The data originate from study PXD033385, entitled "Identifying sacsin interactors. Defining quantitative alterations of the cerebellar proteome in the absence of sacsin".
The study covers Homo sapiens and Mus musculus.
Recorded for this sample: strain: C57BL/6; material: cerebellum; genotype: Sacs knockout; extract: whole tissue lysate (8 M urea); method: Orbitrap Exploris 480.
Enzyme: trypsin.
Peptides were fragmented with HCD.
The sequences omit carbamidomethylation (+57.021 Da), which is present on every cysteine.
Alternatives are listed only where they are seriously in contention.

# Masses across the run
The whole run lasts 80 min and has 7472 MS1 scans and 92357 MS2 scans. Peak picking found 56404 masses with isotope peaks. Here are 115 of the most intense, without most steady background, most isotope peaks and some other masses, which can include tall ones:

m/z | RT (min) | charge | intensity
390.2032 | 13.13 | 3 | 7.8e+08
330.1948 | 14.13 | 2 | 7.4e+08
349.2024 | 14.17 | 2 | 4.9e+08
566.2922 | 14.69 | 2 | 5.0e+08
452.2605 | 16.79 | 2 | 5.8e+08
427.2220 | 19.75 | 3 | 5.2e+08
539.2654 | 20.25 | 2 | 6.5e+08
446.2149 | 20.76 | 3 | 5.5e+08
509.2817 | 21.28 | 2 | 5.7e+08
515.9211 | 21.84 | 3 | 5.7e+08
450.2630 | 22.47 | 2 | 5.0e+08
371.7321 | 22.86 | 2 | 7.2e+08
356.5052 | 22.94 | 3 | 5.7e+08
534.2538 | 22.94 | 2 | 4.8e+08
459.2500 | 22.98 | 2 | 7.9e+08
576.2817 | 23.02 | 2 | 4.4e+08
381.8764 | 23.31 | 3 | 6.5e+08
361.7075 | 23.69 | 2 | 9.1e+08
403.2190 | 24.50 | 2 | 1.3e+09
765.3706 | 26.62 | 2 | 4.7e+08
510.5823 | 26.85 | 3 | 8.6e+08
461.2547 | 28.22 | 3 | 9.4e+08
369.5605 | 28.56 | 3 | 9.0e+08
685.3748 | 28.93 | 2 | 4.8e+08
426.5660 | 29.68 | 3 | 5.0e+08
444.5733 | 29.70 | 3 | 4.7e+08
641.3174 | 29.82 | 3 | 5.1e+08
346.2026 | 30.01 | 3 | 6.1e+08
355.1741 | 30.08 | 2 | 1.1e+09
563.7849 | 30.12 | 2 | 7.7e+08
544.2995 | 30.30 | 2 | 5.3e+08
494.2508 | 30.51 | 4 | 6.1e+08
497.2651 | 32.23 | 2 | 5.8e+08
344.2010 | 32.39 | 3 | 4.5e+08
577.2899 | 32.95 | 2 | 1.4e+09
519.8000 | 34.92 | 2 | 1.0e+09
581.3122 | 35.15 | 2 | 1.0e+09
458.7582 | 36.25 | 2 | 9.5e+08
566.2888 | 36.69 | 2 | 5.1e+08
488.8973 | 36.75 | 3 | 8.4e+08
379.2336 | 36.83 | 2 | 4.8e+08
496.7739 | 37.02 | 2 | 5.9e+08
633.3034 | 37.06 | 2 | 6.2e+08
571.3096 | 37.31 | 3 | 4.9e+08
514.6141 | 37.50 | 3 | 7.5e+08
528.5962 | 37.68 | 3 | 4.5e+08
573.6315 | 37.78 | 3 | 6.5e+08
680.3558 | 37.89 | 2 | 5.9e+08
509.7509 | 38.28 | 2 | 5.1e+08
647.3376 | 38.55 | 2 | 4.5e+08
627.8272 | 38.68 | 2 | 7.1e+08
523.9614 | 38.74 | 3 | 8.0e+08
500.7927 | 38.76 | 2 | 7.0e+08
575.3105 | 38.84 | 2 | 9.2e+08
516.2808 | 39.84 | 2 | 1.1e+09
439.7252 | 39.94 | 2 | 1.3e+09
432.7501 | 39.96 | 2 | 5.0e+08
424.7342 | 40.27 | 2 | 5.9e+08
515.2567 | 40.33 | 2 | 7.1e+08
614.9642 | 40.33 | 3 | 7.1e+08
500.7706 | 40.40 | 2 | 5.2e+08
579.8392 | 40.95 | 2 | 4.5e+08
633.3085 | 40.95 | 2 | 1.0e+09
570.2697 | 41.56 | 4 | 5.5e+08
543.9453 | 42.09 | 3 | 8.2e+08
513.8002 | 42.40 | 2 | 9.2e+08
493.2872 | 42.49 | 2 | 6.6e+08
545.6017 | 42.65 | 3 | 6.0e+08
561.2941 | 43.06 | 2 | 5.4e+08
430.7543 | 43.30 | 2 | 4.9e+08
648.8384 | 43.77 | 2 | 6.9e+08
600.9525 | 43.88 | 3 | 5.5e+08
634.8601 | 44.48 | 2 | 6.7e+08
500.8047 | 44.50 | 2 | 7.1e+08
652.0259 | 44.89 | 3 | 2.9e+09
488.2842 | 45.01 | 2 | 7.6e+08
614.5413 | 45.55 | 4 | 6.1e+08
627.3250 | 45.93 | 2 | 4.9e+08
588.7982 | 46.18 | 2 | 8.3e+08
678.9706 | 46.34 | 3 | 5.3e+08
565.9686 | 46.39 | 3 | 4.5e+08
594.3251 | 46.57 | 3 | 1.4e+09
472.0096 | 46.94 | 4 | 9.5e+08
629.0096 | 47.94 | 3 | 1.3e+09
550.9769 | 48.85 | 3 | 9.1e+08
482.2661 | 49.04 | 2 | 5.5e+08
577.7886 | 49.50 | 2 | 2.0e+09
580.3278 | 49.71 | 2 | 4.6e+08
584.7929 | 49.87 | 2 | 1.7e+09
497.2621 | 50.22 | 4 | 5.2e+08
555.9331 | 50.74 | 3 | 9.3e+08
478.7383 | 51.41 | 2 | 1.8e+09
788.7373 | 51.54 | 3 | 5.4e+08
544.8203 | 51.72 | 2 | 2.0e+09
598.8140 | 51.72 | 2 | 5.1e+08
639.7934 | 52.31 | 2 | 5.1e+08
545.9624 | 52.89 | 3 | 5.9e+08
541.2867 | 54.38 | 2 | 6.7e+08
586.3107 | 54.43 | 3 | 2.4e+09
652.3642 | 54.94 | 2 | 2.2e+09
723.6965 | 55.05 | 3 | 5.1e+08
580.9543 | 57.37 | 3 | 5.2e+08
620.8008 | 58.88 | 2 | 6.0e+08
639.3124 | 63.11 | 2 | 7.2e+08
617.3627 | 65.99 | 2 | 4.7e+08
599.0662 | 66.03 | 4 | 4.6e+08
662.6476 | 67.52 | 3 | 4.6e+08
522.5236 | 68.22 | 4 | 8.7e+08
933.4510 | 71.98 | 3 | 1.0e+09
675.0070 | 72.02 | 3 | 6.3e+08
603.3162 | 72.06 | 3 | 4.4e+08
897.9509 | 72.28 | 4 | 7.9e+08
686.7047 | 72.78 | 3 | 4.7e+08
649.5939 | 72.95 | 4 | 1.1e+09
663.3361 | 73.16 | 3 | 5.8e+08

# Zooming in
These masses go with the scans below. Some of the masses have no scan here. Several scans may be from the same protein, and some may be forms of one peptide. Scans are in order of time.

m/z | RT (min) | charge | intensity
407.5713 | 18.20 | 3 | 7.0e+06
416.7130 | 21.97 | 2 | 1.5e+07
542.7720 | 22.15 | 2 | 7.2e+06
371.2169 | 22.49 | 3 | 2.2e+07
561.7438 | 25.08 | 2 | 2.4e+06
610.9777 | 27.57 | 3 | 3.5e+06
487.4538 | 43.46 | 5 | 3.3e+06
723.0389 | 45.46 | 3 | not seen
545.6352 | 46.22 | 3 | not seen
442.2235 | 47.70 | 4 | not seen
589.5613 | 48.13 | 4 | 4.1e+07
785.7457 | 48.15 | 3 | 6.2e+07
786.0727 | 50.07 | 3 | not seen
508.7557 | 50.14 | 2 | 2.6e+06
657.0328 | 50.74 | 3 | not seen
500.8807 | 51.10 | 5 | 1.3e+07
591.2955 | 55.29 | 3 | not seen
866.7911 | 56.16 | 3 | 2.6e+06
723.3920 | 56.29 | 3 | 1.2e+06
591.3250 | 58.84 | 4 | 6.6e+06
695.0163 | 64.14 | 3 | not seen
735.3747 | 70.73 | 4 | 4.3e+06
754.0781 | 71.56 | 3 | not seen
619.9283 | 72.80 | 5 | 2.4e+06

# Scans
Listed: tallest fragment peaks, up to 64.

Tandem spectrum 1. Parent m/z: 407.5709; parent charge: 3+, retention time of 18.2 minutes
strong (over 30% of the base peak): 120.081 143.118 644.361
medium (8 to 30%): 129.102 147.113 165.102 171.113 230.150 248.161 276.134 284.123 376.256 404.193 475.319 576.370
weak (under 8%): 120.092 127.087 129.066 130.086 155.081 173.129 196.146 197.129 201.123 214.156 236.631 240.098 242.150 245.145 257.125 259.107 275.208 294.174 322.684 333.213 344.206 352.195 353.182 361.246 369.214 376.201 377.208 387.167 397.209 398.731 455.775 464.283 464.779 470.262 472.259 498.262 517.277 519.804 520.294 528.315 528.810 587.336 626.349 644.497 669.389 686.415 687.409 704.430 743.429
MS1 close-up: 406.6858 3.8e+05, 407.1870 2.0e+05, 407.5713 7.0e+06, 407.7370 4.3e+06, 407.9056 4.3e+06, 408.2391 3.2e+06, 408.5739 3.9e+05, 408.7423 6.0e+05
Peak identities: imm. F (120.081), y1-H2O (129.102), y5 (576.370), y3 (376.256), b3 (404.193), b2 (276.134), y1 (147.113), y4 (475.319), y2 (275.208), y6-NH3 (687.409), y8-NH3(2+) (464.779), y6 (704.430), y8-H2O(2+) (464.283), y1-NH3 (130.086), y9-NH3(2+) (528.810), b4 (517.277), b2-NH3 (259.107), y6-NH3(2+) (344.206), y9-H2O(2+) (528.315), a3 (376.201), b3-NH3 (387.167), y6-H2O (686.415)
Peptide matches: {"FQQIQTVTKK": 0.99}

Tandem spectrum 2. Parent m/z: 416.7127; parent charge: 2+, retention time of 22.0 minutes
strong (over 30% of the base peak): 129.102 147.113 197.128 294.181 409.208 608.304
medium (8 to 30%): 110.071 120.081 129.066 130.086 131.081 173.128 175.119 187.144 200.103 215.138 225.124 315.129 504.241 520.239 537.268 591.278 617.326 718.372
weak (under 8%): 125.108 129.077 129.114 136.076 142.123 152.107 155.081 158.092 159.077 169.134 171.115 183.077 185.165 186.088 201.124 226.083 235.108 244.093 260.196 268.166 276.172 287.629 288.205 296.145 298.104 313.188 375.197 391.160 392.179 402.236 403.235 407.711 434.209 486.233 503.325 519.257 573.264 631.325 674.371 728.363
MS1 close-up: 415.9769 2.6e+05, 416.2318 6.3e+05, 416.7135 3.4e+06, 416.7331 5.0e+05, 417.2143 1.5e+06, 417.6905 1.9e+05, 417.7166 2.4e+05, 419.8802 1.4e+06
Peak identities: none
Peptide matches: no confident match

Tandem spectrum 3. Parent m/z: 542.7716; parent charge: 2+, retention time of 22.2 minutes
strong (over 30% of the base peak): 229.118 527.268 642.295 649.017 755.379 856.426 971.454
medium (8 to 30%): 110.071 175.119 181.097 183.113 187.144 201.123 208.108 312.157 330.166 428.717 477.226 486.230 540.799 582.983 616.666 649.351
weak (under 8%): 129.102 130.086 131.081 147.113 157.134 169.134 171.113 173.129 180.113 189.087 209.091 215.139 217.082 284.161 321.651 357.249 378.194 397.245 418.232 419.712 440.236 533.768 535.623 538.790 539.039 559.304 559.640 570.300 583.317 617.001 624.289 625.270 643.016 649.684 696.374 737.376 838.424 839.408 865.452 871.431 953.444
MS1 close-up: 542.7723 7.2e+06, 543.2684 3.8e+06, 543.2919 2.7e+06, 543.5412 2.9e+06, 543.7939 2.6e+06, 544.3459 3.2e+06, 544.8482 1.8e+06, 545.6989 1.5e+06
Peak identities: y5 (642.295), y7 (856.426), b2 (229.118), y4 (527.268), y8 (971.454), y6 (755.379), internal TI-CO (187.144), b3 (330.166), a2 (201.123), y1 (175.119), y7(2+) (428.717), b3-H2O (312.157), imm. H (110.071), y8(2+) (486.230), y8-H2O(2+) (477.226), y6(2+) (378.194), y7-H2O(2+) (419.712), y8-H2O (953.444), internal TI (215.139), y5-NH3 (625.270), internal DT (217.082), y3 (440.236), prec-H2O(2+) (533.768), y5(2+) (321.651), y5-H2O (624.289), internal DT-CO (189.087), y7-NH3 (839.408), y7-H2O (838.424)
Peptide matches: {"LDTIDSQHR": 0.99}

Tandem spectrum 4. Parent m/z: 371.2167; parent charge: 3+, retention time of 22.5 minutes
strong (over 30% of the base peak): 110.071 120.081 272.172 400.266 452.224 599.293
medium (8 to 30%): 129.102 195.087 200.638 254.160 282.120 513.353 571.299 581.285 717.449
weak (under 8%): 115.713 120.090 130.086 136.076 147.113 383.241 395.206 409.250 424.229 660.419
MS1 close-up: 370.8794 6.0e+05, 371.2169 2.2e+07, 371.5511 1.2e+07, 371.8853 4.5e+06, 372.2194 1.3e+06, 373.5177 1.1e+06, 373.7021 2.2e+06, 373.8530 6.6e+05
Peak identities: y3 (400.266), imm. F (120.081), b5 (452.224), b6 (599.293), imm. H (110.071), y4 (513.353), a6 (571.299), y1-H2O (129.102), b2 (195.087), internal PR (254.160), y3(2+) (200.638), b6-H2O (581.285), b3 (282.120), y6 (717.449), y1-NH3 (130.086), y1 (147.113), y3-NH3 (383.241), y5 (660.419), b4 (395.206), a5 (424.229)
Peptide matches: {"HGSLGFLPRK": 0.99}

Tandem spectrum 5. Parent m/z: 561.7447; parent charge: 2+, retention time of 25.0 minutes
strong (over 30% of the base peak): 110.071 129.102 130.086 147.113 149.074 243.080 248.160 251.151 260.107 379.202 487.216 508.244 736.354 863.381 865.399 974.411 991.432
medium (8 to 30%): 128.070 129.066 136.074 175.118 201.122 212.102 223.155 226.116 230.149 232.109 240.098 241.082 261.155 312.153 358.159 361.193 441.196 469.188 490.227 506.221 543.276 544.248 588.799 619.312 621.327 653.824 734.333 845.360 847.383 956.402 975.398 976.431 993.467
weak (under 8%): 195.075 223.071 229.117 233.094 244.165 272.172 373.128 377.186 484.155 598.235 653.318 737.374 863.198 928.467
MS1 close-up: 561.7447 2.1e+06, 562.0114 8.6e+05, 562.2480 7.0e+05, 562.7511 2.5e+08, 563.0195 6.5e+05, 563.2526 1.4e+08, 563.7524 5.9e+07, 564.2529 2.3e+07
Peak identities: y7 (863.381), y1-H2O (129.102), y1 (147.113), b2 (260.107), y8-NH3 (974.411), y8-H2O(2+) (487.216), y1-NH3 (130.086), b2-NH3 (243.080), y8 (991.432), y6 (734.333), y5 (619.312), y7-H2O (845.360), y2 (230.149), internal EDI (358.159), y4 (506.221), a2 (232.109), y3 (377.186)
Peptide matches: {"MQEDIEM(+15.99)T(-18.01)K": 0.65, "MQEDIE(-18.01)M(+15.99)TK": 0.25}
Too few site-determining ions to place the modification firmly.

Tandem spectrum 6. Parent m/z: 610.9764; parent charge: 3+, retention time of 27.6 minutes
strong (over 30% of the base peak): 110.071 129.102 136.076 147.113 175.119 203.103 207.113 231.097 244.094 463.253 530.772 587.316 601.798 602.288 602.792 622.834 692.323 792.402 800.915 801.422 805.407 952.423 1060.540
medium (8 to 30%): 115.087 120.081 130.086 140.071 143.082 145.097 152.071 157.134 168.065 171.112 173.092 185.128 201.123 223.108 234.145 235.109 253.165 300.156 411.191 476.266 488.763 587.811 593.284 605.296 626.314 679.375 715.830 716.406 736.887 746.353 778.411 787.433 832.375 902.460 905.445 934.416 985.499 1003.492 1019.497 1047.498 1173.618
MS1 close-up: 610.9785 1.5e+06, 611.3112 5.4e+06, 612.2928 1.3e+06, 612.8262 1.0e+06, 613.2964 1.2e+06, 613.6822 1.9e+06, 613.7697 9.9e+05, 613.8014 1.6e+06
Peak identities: a2 (203.103), y10 (1060.540), y1-H2O (129.102), y12(2+) (622.834), b2 (231.097), y15-NH3(2+) (792.402), y15(2+) M+1 (801.422), y1 (147.113), y10(2+) (530.772), y11(2+) (587.316), y15(2+) (800.915), y14(2+) (736.887), y13(2+) (679.375), y8 (902.460), y11 (1173.618), y7 (787.433), internal DLA (300.156), y9-H2O (985.499), y1-NH3 (130.086), prec-NH3(3+) (605.296), y6 (716.406)
Peptide matches: {"TEQDLALGTDAEGQRVK": 0.99}

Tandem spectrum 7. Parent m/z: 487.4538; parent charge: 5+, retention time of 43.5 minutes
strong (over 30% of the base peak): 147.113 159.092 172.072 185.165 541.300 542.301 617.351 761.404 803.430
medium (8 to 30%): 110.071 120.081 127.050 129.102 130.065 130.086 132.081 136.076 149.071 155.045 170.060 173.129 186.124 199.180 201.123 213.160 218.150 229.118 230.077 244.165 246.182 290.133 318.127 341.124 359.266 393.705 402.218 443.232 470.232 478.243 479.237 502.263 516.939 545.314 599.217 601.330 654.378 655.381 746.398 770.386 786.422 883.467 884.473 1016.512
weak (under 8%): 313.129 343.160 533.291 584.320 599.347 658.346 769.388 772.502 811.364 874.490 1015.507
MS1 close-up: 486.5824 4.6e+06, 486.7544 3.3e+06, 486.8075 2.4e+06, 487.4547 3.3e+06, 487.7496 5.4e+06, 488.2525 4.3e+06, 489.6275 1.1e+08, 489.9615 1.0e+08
Peak identities: y1 (147.113), b4 (542.301), y1-H2O (129.102), imm. F (120.081), y1-NH3 (130.086), imm. H (110.071), imm. Y (136.076), y13(3+) (516.939), b7(2+) (443.232), y10(2+) (584.320)
Peptide matches: {"KYHIDLDPHFNDILGQHSRK": 0.60}

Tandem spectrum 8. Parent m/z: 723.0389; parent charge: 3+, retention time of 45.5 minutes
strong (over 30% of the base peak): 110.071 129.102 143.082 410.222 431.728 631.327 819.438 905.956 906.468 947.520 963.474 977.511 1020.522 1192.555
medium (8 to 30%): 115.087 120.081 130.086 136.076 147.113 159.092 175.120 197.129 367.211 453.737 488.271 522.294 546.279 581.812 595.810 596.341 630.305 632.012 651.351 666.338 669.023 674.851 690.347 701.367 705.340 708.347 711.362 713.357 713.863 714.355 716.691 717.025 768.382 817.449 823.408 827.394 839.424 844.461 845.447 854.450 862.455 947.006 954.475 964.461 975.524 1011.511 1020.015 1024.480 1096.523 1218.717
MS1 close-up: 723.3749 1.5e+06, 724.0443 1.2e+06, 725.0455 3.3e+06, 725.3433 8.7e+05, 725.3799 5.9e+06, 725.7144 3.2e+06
Peak identities: y7 (819.438), y17(2+) (963.474), y8 (906.468), y18(2+) M+1 (1020.522), y9 (977.511), b11(2+) (631.327), y16(2+) (905.956), y7(2+) (410.222), prec-H2O(3+) (717.025), b12(2+) (674.851), y18(2+) (1020.015), b10(2+) (595.810), y15(2+) (862.455), b12-NH3(2+) (666.338), y5 (651.351), imm. F (120.081), y4 (522.294), b9(2+) (546.279), b13-H2O(2+) (714.355), y13-H2O(2+) (711.362), b15(2+) (823.408), y17-H2O(2+) (954.475), y18-NH3(2+) (1011.511), y8(2+) (453.737), y1 (175.120)
Peptide matches: {"KIDSQRDFTVASPAEFVTR": 0.99}

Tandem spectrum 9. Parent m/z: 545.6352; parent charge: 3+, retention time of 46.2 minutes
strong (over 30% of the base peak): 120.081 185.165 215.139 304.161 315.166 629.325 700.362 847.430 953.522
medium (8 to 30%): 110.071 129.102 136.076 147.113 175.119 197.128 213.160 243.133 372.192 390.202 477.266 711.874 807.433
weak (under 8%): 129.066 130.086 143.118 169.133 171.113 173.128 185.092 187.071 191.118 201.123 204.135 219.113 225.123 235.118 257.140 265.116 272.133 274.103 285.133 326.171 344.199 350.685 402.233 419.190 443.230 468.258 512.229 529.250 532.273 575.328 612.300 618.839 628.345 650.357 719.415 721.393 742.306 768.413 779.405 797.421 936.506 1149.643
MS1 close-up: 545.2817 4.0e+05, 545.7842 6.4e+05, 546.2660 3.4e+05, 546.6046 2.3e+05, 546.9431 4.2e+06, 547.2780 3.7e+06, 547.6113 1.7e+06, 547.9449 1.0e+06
Peak identities: a2 (185.165), y8 (953.522), y8(2+) (477.266), imm. H (110.071), y13(2+) (711.874), b2 (213.160), y1 (147.113), y1-H2O (129.102), y11(2+) (618.839), y10 (1149.643), y10(2+) (575.328), y6 (719.415), y1-NH3 (130.086), y8-H2O(2+) (468.258), y14(2+) (768.413), y8-NH3 (936.506)
Peptide matches: {"VLGESPVPHTMLNLK": 0.99}

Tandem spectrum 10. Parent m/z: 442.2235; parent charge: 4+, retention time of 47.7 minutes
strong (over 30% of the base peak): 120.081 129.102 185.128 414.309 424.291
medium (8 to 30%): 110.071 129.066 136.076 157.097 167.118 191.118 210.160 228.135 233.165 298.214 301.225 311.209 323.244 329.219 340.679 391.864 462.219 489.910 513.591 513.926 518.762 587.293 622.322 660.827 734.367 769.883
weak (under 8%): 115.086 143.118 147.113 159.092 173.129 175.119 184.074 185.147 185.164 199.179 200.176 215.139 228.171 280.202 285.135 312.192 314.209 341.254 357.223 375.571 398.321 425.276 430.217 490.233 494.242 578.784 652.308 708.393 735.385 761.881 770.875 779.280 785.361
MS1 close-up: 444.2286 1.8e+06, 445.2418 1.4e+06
Peak identities: imm. F (120.081), y8(2+) (518.762), y9(2+) (587.293), y10(2+) (660.827), y9(3+) (391.864), y12(2+) (769.883), imm. H (110.071), y11(2+) (734.367), y5(2+) (340.679), y12(3+) M+1 (513.926), y11(3+) (489.910), b2 (129.066), b3 (228.135), imm. Y (136.076), y7(2+) (462.219), y12(3+) (513.591), y1 (175.119), y10-NH3(2+) (652.308), y9-NH3(2+) (578.784)
Peptide matches: {"AGVAFFHLQDYDRAR": 0.99}

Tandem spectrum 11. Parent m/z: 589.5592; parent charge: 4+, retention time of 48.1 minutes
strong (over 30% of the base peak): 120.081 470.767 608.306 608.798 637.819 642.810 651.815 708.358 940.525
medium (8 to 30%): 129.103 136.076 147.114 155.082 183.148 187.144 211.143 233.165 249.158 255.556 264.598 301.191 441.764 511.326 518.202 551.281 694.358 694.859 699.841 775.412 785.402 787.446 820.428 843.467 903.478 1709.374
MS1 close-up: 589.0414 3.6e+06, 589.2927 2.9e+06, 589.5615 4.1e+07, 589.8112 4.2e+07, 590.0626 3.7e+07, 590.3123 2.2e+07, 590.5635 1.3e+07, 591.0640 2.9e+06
Peak identities: y9 (940.525), b11(2+) (651.815), y9(2+) (470.767), b11-H2O(2+) (642.810), b12(2+) (708.358), b10(2+) (608.306), imm. F (120.081), y8 (843.467), y5 (511.326), y1-H2O (129.103), b4 (518.202), b9(2+) (551.281), y1 (147.114), internal PG (155.082), internal LP-CO (183.148), b12-NH3(2+) (699.841), y3 (301.191), b14(2+) (785.402), internal LP (211.143)
Peptide matches: {"RMDDQRVTVNSLPGFQPIGPK": 0.99}

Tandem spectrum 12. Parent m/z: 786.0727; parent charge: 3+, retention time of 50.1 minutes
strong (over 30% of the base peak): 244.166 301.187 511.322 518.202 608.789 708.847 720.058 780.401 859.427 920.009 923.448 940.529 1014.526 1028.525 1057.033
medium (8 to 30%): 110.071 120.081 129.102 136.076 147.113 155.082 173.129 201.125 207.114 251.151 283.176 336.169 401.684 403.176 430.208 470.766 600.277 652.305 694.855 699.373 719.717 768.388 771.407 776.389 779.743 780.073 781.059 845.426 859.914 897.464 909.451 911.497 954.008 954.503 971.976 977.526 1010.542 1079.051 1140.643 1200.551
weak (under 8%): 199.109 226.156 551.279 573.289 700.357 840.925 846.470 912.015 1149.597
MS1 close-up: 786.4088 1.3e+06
Compared with scan 11, this peptide measures about 0.99 Da heavier. Shared peaks include scan 11's b4, b9(2+), y1, y3, y5, y9 and y9(2+). Moved by the same mass, divided by the ion's charge: that scan's b10(2+) to 608.789, b11(2+) to 652.305, b12(2+) to 708.847.
Peak identities: b16(2+) (923.448), b4 (518.202), b10(2+) (608.789), y17(2+) (920.009), y3 (301.187), prec-NH3(3+) (780.401), y5 (511.322), b12(2+) (708.847), b19(2+) (1057.033), b18(2+) (1028.525), y9 (940.529), b15(2+) (859.427), y2 (244.166), y11 (1140.643), y1-H2O (129.102), y1 (147.113), b3 (403.176), prec-H2O(3+) (780.073), internal VT-CO (173.129), b17(2+) (971.976), b11(2+) (652.305), y9(2+) (470.766), y18(2+) (977.526), b6(2+) (401.684), imm. F (120.081), y17-NH3(2+) (911.497), internal VT (201.125), internal PGFQ (430.208), b10-NH3(2+) (600.277), internal PG (155.082), y3-H2O (283.176), b9(2+) (551.279), y2-H2O (226.156)
Peptide matches: {"RMDDQRVTVN(+0.98)SLPGFQPIGPK": 0.98}

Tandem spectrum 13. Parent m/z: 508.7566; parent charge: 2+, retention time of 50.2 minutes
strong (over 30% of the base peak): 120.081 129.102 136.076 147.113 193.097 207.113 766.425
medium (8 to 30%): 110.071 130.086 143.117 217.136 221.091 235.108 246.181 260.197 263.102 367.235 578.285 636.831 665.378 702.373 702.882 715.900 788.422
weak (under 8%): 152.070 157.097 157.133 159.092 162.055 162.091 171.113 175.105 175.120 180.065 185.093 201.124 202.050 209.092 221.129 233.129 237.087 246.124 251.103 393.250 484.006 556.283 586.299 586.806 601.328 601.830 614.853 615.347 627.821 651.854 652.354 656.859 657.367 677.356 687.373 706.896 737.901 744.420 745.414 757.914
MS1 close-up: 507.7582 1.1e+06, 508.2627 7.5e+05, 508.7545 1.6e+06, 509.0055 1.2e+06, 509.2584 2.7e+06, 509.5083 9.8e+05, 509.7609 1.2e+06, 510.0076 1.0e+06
Peak identities: none
Peptide matches: unidentified

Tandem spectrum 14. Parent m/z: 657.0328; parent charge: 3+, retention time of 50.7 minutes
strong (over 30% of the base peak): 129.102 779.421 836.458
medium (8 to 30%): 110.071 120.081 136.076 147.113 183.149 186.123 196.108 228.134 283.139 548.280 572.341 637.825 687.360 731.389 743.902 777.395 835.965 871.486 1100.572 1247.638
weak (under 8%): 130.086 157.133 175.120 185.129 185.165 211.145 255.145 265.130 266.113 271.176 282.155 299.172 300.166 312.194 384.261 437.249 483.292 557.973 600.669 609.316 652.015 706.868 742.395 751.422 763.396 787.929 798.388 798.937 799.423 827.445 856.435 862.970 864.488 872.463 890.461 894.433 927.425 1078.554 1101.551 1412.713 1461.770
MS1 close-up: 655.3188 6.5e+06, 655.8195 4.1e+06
Peak identities: y15(2+) (779.421), y16(2+) (835.965), y12(2+) (637.825), y14(2+) (743.902), y13(2+) (687.360), b3 (228.134), y17(2+) (871.486), b4 (299.172), y1 (175.120), y17-NH3(2+) (862.970), y16-NH3(2+) (827.445), y8(2+) (437.249), y2-NH3 (255.145), a4 (271.176), y11(2+) (609.316), b6 (483.292)
Peptide matches: {"GGLALALVGTQDRISASSPR": 0.90}

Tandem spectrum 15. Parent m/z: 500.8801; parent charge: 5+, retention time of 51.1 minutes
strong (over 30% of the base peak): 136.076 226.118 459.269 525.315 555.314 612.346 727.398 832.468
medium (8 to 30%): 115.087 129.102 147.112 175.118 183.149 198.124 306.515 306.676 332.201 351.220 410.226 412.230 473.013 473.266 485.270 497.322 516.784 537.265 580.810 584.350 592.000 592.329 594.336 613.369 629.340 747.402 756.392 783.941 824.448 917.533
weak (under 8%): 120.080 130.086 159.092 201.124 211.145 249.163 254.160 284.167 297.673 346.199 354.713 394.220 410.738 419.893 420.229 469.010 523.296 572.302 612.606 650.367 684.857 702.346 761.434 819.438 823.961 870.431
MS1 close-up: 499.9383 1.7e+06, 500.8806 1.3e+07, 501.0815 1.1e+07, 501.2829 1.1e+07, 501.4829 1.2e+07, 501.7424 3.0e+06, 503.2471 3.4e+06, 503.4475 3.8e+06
Peak identities: none
Peptide matches: not identified

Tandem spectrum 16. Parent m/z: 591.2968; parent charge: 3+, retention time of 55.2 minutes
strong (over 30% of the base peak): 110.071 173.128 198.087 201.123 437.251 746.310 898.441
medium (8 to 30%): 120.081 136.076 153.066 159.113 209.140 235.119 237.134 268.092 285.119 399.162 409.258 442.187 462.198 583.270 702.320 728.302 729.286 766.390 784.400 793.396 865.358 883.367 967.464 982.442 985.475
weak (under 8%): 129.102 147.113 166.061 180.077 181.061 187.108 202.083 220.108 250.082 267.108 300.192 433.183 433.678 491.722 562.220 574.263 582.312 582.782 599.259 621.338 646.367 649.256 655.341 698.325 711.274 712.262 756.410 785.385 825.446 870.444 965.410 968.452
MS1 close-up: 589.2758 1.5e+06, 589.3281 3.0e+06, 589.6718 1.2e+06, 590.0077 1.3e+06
Peak identities: none
Peptide matches: not identified

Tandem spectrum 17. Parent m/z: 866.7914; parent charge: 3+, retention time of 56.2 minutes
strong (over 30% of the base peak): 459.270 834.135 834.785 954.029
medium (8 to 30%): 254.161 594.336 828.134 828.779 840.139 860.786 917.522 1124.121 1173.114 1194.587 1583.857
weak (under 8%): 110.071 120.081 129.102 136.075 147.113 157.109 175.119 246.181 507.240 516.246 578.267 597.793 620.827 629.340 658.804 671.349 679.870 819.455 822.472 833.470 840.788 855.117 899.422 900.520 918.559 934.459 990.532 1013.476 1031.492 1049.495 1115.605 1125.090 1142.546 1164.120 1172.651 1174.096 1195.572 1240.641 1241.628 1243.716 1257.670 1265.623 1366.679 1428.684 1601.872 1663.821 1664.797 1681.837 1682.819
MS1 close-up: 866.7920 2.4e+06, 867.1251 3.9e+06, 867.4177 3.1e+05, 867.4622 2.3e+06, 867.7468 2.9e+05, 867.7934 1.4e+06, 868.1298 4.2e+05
Peak identities: prec-H3PO4(3+) (834.135), y8(2+) (459.270), y17(2+) (954.029), prec-H2O(3+) (860.786), b2 (254.161), b6-H3PO4 (594.336), b15-H3PO4 (1583.857), y21(2+) (1173.114), y21-H3PO4(2+) (1124.121), y11(2+) (629.340), b15 (1681.837), y11 (1257.670), b8-H3PO4 (819.455), y1 (175.119), y22-H3PO4(2+) (1172.651), b11 (1240.641), b15-H2O (1663.821), imm. F (120.081), b11(2+) (620.827), b15-NH3 (1664.797), y1-H2O (157.109), b12(2+) (671.349), b12-H3PO4 (1243.716), b8-H2O (899.422)
Peptide matches: {"RPGTLS(+79.97)PQPLLTPQDPAALSFRR": 0.80, "RPGT(+79.97)LSPQPLLTPQDPAALSFRR": 0.10}
Too few site-determining ions to place the modification firmly.

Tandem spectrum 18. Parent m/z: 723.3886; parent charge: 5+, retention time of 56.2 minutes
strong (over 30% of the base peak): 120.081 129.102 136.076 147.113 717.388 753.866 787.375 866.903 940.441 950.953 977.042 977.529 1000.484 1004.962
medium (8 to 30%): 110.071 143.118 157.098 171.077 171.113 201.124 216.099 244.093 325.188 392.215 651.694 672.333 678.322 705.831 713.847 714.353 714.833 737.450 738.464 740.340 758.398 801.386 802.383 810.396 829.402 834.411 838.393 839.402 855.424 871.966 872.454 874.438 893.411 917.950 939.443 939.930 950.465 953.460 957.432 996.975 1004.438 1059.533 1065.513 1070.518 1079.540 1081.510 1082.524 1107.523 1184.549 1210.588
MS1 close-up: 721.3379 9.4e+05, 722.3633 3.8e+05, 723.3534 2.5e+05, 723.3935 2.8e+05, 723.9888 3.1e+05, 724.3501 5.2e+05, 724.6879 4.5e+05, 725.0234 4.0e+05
Peak identities: imm. F (120.081), y12(2+) (753.866), imm. Y (136.076), y16(2+) (953.460), b16(2+) (737.450), y17(2+) (996.975), y15(2+) (917.950), y13(2+) (810.396), y14(2+) (874.438), y13-H2O(2+) (801.386), b8 (738.464), y18(2+) (1070.518)
Peptide matches: {"GRGALLAVKPLGPTAAFSASQIPSEREDVQYDLR": 0.60}

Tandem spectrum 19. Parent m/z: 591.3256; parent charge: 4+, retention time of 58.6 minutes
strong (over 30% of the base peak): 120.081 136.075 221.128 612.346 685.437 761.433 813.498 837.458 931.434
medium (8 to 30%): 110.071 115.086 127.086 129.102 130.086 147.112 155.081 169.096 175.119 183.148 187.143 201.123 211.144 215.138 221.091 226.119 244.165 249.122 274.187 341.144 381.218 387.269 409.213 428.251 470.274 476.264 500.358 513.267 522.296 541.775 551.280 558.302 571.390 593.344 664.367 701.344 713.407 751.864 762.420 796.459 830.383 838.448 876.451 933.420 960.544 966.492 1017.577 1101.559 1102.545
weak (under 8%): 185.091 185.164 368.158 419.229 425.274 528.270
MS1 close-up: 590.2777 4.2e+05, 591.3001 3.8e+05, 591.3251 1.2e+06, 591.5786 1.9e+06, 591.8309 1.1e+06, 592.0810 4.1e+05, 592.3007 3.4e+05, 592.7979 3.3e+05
Peak identities: imm. F (120.081), y7 (761.433), b8 (837.458), b6 (612.346), y1 (175.119), internal PQD (341.144), y7(2+) (381.218), y5 (593.344), y10 (1101.559), y8 (876.451), y10(2+) (551.280), y4 (522.296), y6 (664.367), y3 (409.213), b8(2+) (419.229), internal PLLT (425.274)
Peptide matches: {"RPGTLSPQPLLTPQDPAALSFR": 0.90}

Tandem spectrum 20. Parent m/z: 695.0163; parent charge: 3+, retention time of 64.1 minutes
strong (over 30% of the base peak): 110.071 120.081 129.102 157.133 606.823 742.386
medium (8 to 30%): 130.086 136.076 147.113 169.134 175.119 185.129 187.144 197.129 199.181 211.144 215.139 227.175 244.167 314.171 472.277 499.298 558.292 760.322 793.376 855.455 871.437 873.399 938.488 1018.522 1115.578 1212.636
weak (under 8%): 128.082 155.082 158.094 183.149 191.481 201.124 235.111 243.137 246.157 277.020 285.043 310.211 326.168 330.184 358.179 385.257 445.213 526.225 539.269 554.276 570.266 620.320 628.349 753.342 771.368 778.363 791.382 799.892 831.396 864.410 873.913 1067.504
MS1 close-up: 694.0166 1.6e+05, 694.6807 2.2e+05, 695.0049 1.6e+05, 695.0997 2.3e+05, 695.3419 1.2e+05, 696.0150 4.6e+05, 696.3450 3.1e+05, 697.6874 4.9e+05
Peak identities: none
Peptide matches: unassigned

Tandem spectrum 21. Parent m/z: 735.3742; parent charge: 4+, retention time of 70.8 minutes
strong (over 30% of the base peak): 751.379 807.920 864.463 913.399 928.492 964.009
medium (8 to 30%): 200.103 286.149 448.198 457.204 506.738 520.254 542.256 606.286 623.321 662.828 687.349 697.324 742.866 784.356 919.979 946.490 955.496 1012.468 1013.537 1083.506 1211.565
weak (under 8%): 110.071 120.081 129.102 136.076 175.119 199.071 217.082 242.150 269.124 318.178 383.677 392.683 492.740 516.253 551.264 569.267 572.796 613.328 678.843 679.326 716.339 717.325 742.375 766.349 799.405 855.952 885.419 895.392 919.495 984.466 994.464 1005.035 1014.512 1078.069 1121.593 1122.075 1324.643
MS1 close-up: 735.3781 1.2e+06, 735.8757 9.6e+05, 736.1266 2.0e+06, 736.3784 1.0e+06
Peak identities: y12(2+) (807.920), y11(2+) (751.379), y13(2+) (864.463), y15(2+) (964.009), y14(2+) (928.492), b8 (913.399), y10(2+) (687.349), y16(2+) (1013.537), b9 (1012.468), b9(2+) (506.738), b8(2+) (457.204), b10 (1083.506), y14-NH3(2+) (919.979), b11 (1211.565), b11(2+) (606.286), y11-NH3(2+) (742.866), y9(2+) (623.321), b8-H2O(2+) (448.198), b10(2+) (542.256), b2 (286.149), b12(2+) (662.828), internal AQ (200.103), y15-NH3(2+) (955.496), b6 (697.324), b7 (784.356), b12 (1324.643), b2-NH3 (269.124), y11-H2O(2+) (742.375), b7-H2O (766.349), y1 (175.119), b5 (569.267), b8-H2O (895.392), b7-H2O(2+) (383.677), y16-NH3(2+) (1005.035), y17(2+) (1078.069), b7(2+) (392.683), internal QL (242.150), internal SE (217.082), y13-NH3(2+) (855.952), y8(2+) (572.796), y12-NH3(2+) (799.405), y7(2+) (516.253), internal SE-H2O (199.071), b9-H2O (994.464)
Peptide matches: {"ERPGEQSEVAQLIQQTLEQERWQR": 0.99}

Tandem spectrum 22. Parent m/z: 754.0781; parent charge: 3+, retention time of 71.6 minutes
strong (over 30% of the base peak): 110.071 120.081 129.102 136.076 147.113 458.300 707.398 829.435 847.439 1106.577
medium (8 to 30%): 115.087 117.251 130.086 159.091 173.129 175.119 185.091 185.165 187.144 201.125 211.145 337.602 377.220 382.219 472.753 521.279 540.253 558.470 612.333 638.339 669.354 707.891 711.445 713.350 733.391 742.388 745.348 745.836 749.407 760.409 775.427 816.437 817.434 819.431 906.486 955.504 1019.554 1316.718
Peak identities: b9 (847.439), y1-H2O (129.102), y13(2+) (707.398), b9-H2O (829.435), y10 (1106.577), y1 (147.113), y4 (458.300), y8 (906.486), b17-H2O(2+) (819.431), y1-NH3 (130.086), y7 (775.427), b13-H2O(2+) (612.333), y12 (1316.718), b11(2+) (521.279), b8 (760.409), y9 (1019.554), b14-NH3(2+) (669.354), internal LS (201.125), internal PL (211.145), internal PS (185.091), b8-H2O (742.388), b4 (382.219), b10(2+) (472.753), internal LS-CO (173.129)
Peptide matches: {"GAPRPPPSSPPLSIMGLM(+15.99)PLTK": 0.90, "GAPRPPPSSPPLSIM(+15.99)GLMPLTK": 0.05}
Too few site-determining ions to place the modification firmly.

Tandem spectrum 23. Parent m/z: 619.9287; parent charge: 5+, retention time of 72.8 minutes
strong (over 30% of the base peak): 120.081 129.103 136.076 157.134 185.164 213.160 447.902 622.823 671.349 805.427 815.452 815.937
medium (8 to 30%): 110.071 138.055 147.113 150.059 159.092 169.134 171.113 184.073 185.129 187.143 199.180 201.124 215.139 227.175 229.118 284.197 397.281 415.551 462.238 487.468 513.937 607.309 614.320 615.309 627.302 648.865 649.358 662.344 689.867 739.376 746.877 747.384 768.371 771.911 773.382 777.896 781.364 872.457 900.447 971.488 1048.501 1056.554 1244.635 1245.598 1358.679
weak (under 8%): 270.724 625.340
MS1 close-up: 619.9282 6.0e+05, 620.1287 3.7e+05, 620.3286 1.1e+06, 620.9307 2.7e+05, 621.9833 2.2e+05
Peak identities: y12(2+) (671.349), y11(2+) (622.823), y12(3+) (447.902), a2 (185.164), imm. F (120.081), b2 (213.160), y1-H2O (129.103), y7 (805.427), internal AL-CO (157.134), b3 (284.197), internal LL-CO (199.180), y16(2+) (900.447), y1 (147.113), imm. W (159.092), internal AL (185.129), internal VA (171.113), y11(3+) (415.551), internal LL (227.175), b4 (397.281), y11 (1244.635), internal LD (229.118), internal TL-CO (187.143), internal LD-CO (201.124), y12-H2O(2+) (662.344), b11(2+) (648.865), internal TL (215.139)
Peptide matches: {"LVALLDTLDRWIDETPPVDQPSRFGNK": 0.90}

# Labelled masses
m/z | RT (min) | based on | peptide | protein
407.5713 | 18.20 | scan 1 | FQQIQTVTKK | Slc1a2
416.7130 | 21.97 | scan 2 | not assigned | -
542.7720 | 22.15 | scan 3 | LDTIDSQHR | Slc1a2
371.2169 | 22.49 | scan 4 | HGSLGFLPRK | Rpl3
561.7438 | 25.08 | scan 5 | MQEDIEM(+15.99)T(-18.01)K (site uncertain) | Slc1a2
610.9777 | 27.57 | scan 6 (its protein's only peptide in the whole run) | TEQDLALGTDAEGQRVK | Stxbp3 (rests on one peptide)
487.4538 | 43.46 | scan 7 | KYHIDLDPHFNDILGQHSRK (uncertain) | Csnk2a2, if the peptide is right
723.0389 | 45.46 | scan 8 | KIDSQRDFTVASPAEFVTR | Acaca
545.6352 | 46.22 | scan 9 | VLGESPVPHTMLNLK | a variant or close relative of Agrn
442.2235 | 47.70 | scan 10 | AGVAFFHLQDYDRAR | Ttc9c
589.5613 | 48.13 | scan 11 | RMDDQRVTVNSLPGFQPIGPK | Pcp2
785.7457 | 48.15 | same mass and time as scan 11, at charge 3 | RMDDQRVTVNSLPGFQPIGPK | Pcp2
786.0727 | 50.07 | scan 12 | RMDDQRVTVN(+0.98)SLPGFQPIGPK | Pcp2
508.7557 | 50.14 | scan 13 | not assigned | -
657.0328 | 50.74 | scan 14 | GGLALALVGTQDRISASSPR | Agap2
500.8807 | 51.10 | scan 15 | not assigned | -
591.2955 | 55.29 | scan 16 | not assigned | -
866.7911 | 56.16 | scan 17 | RPGTLS(+79.97)PQPLLTPQDPAALSFRR (site uncertain) | Pcp2
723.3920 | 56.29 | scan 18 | GRGALLAVKPLGPTAAFSASQIPSEREDVQYDLR (uncertain) | Pip5k1c, if the peptide is right
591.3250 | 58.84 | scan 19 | RPGTLSPQPLLTPQDPAALSFR | Pcp2
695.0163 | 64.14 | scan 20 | not assigned | -
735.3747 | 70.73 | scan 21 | ERPGEQSEVAQLIQQTLEQERWQR | Ppp1r9b
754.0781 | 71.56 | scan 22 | GAPRPPPSSPPLSIMGLM(+15.99)PLTK (site uncertain) | Gabbr2
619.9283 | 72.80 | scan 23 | LVALLDTLDRWIDETPPVDQPSRFGNK | Ptpa

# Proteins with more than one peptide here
- Scans 1, 3 and 5: 3 peptides of Excitatory amino acid transporter 2 (Slc1a2, P43006). These scans cover residues 185-194 and 500-517 of its 572 residues.
- Scans 11, 12, 17 and 19: 3 peptides of Purkinje cell protein 2 (Pcp2, P12660). These scans cover residues 61-81 and 87-109 of its 120 residues.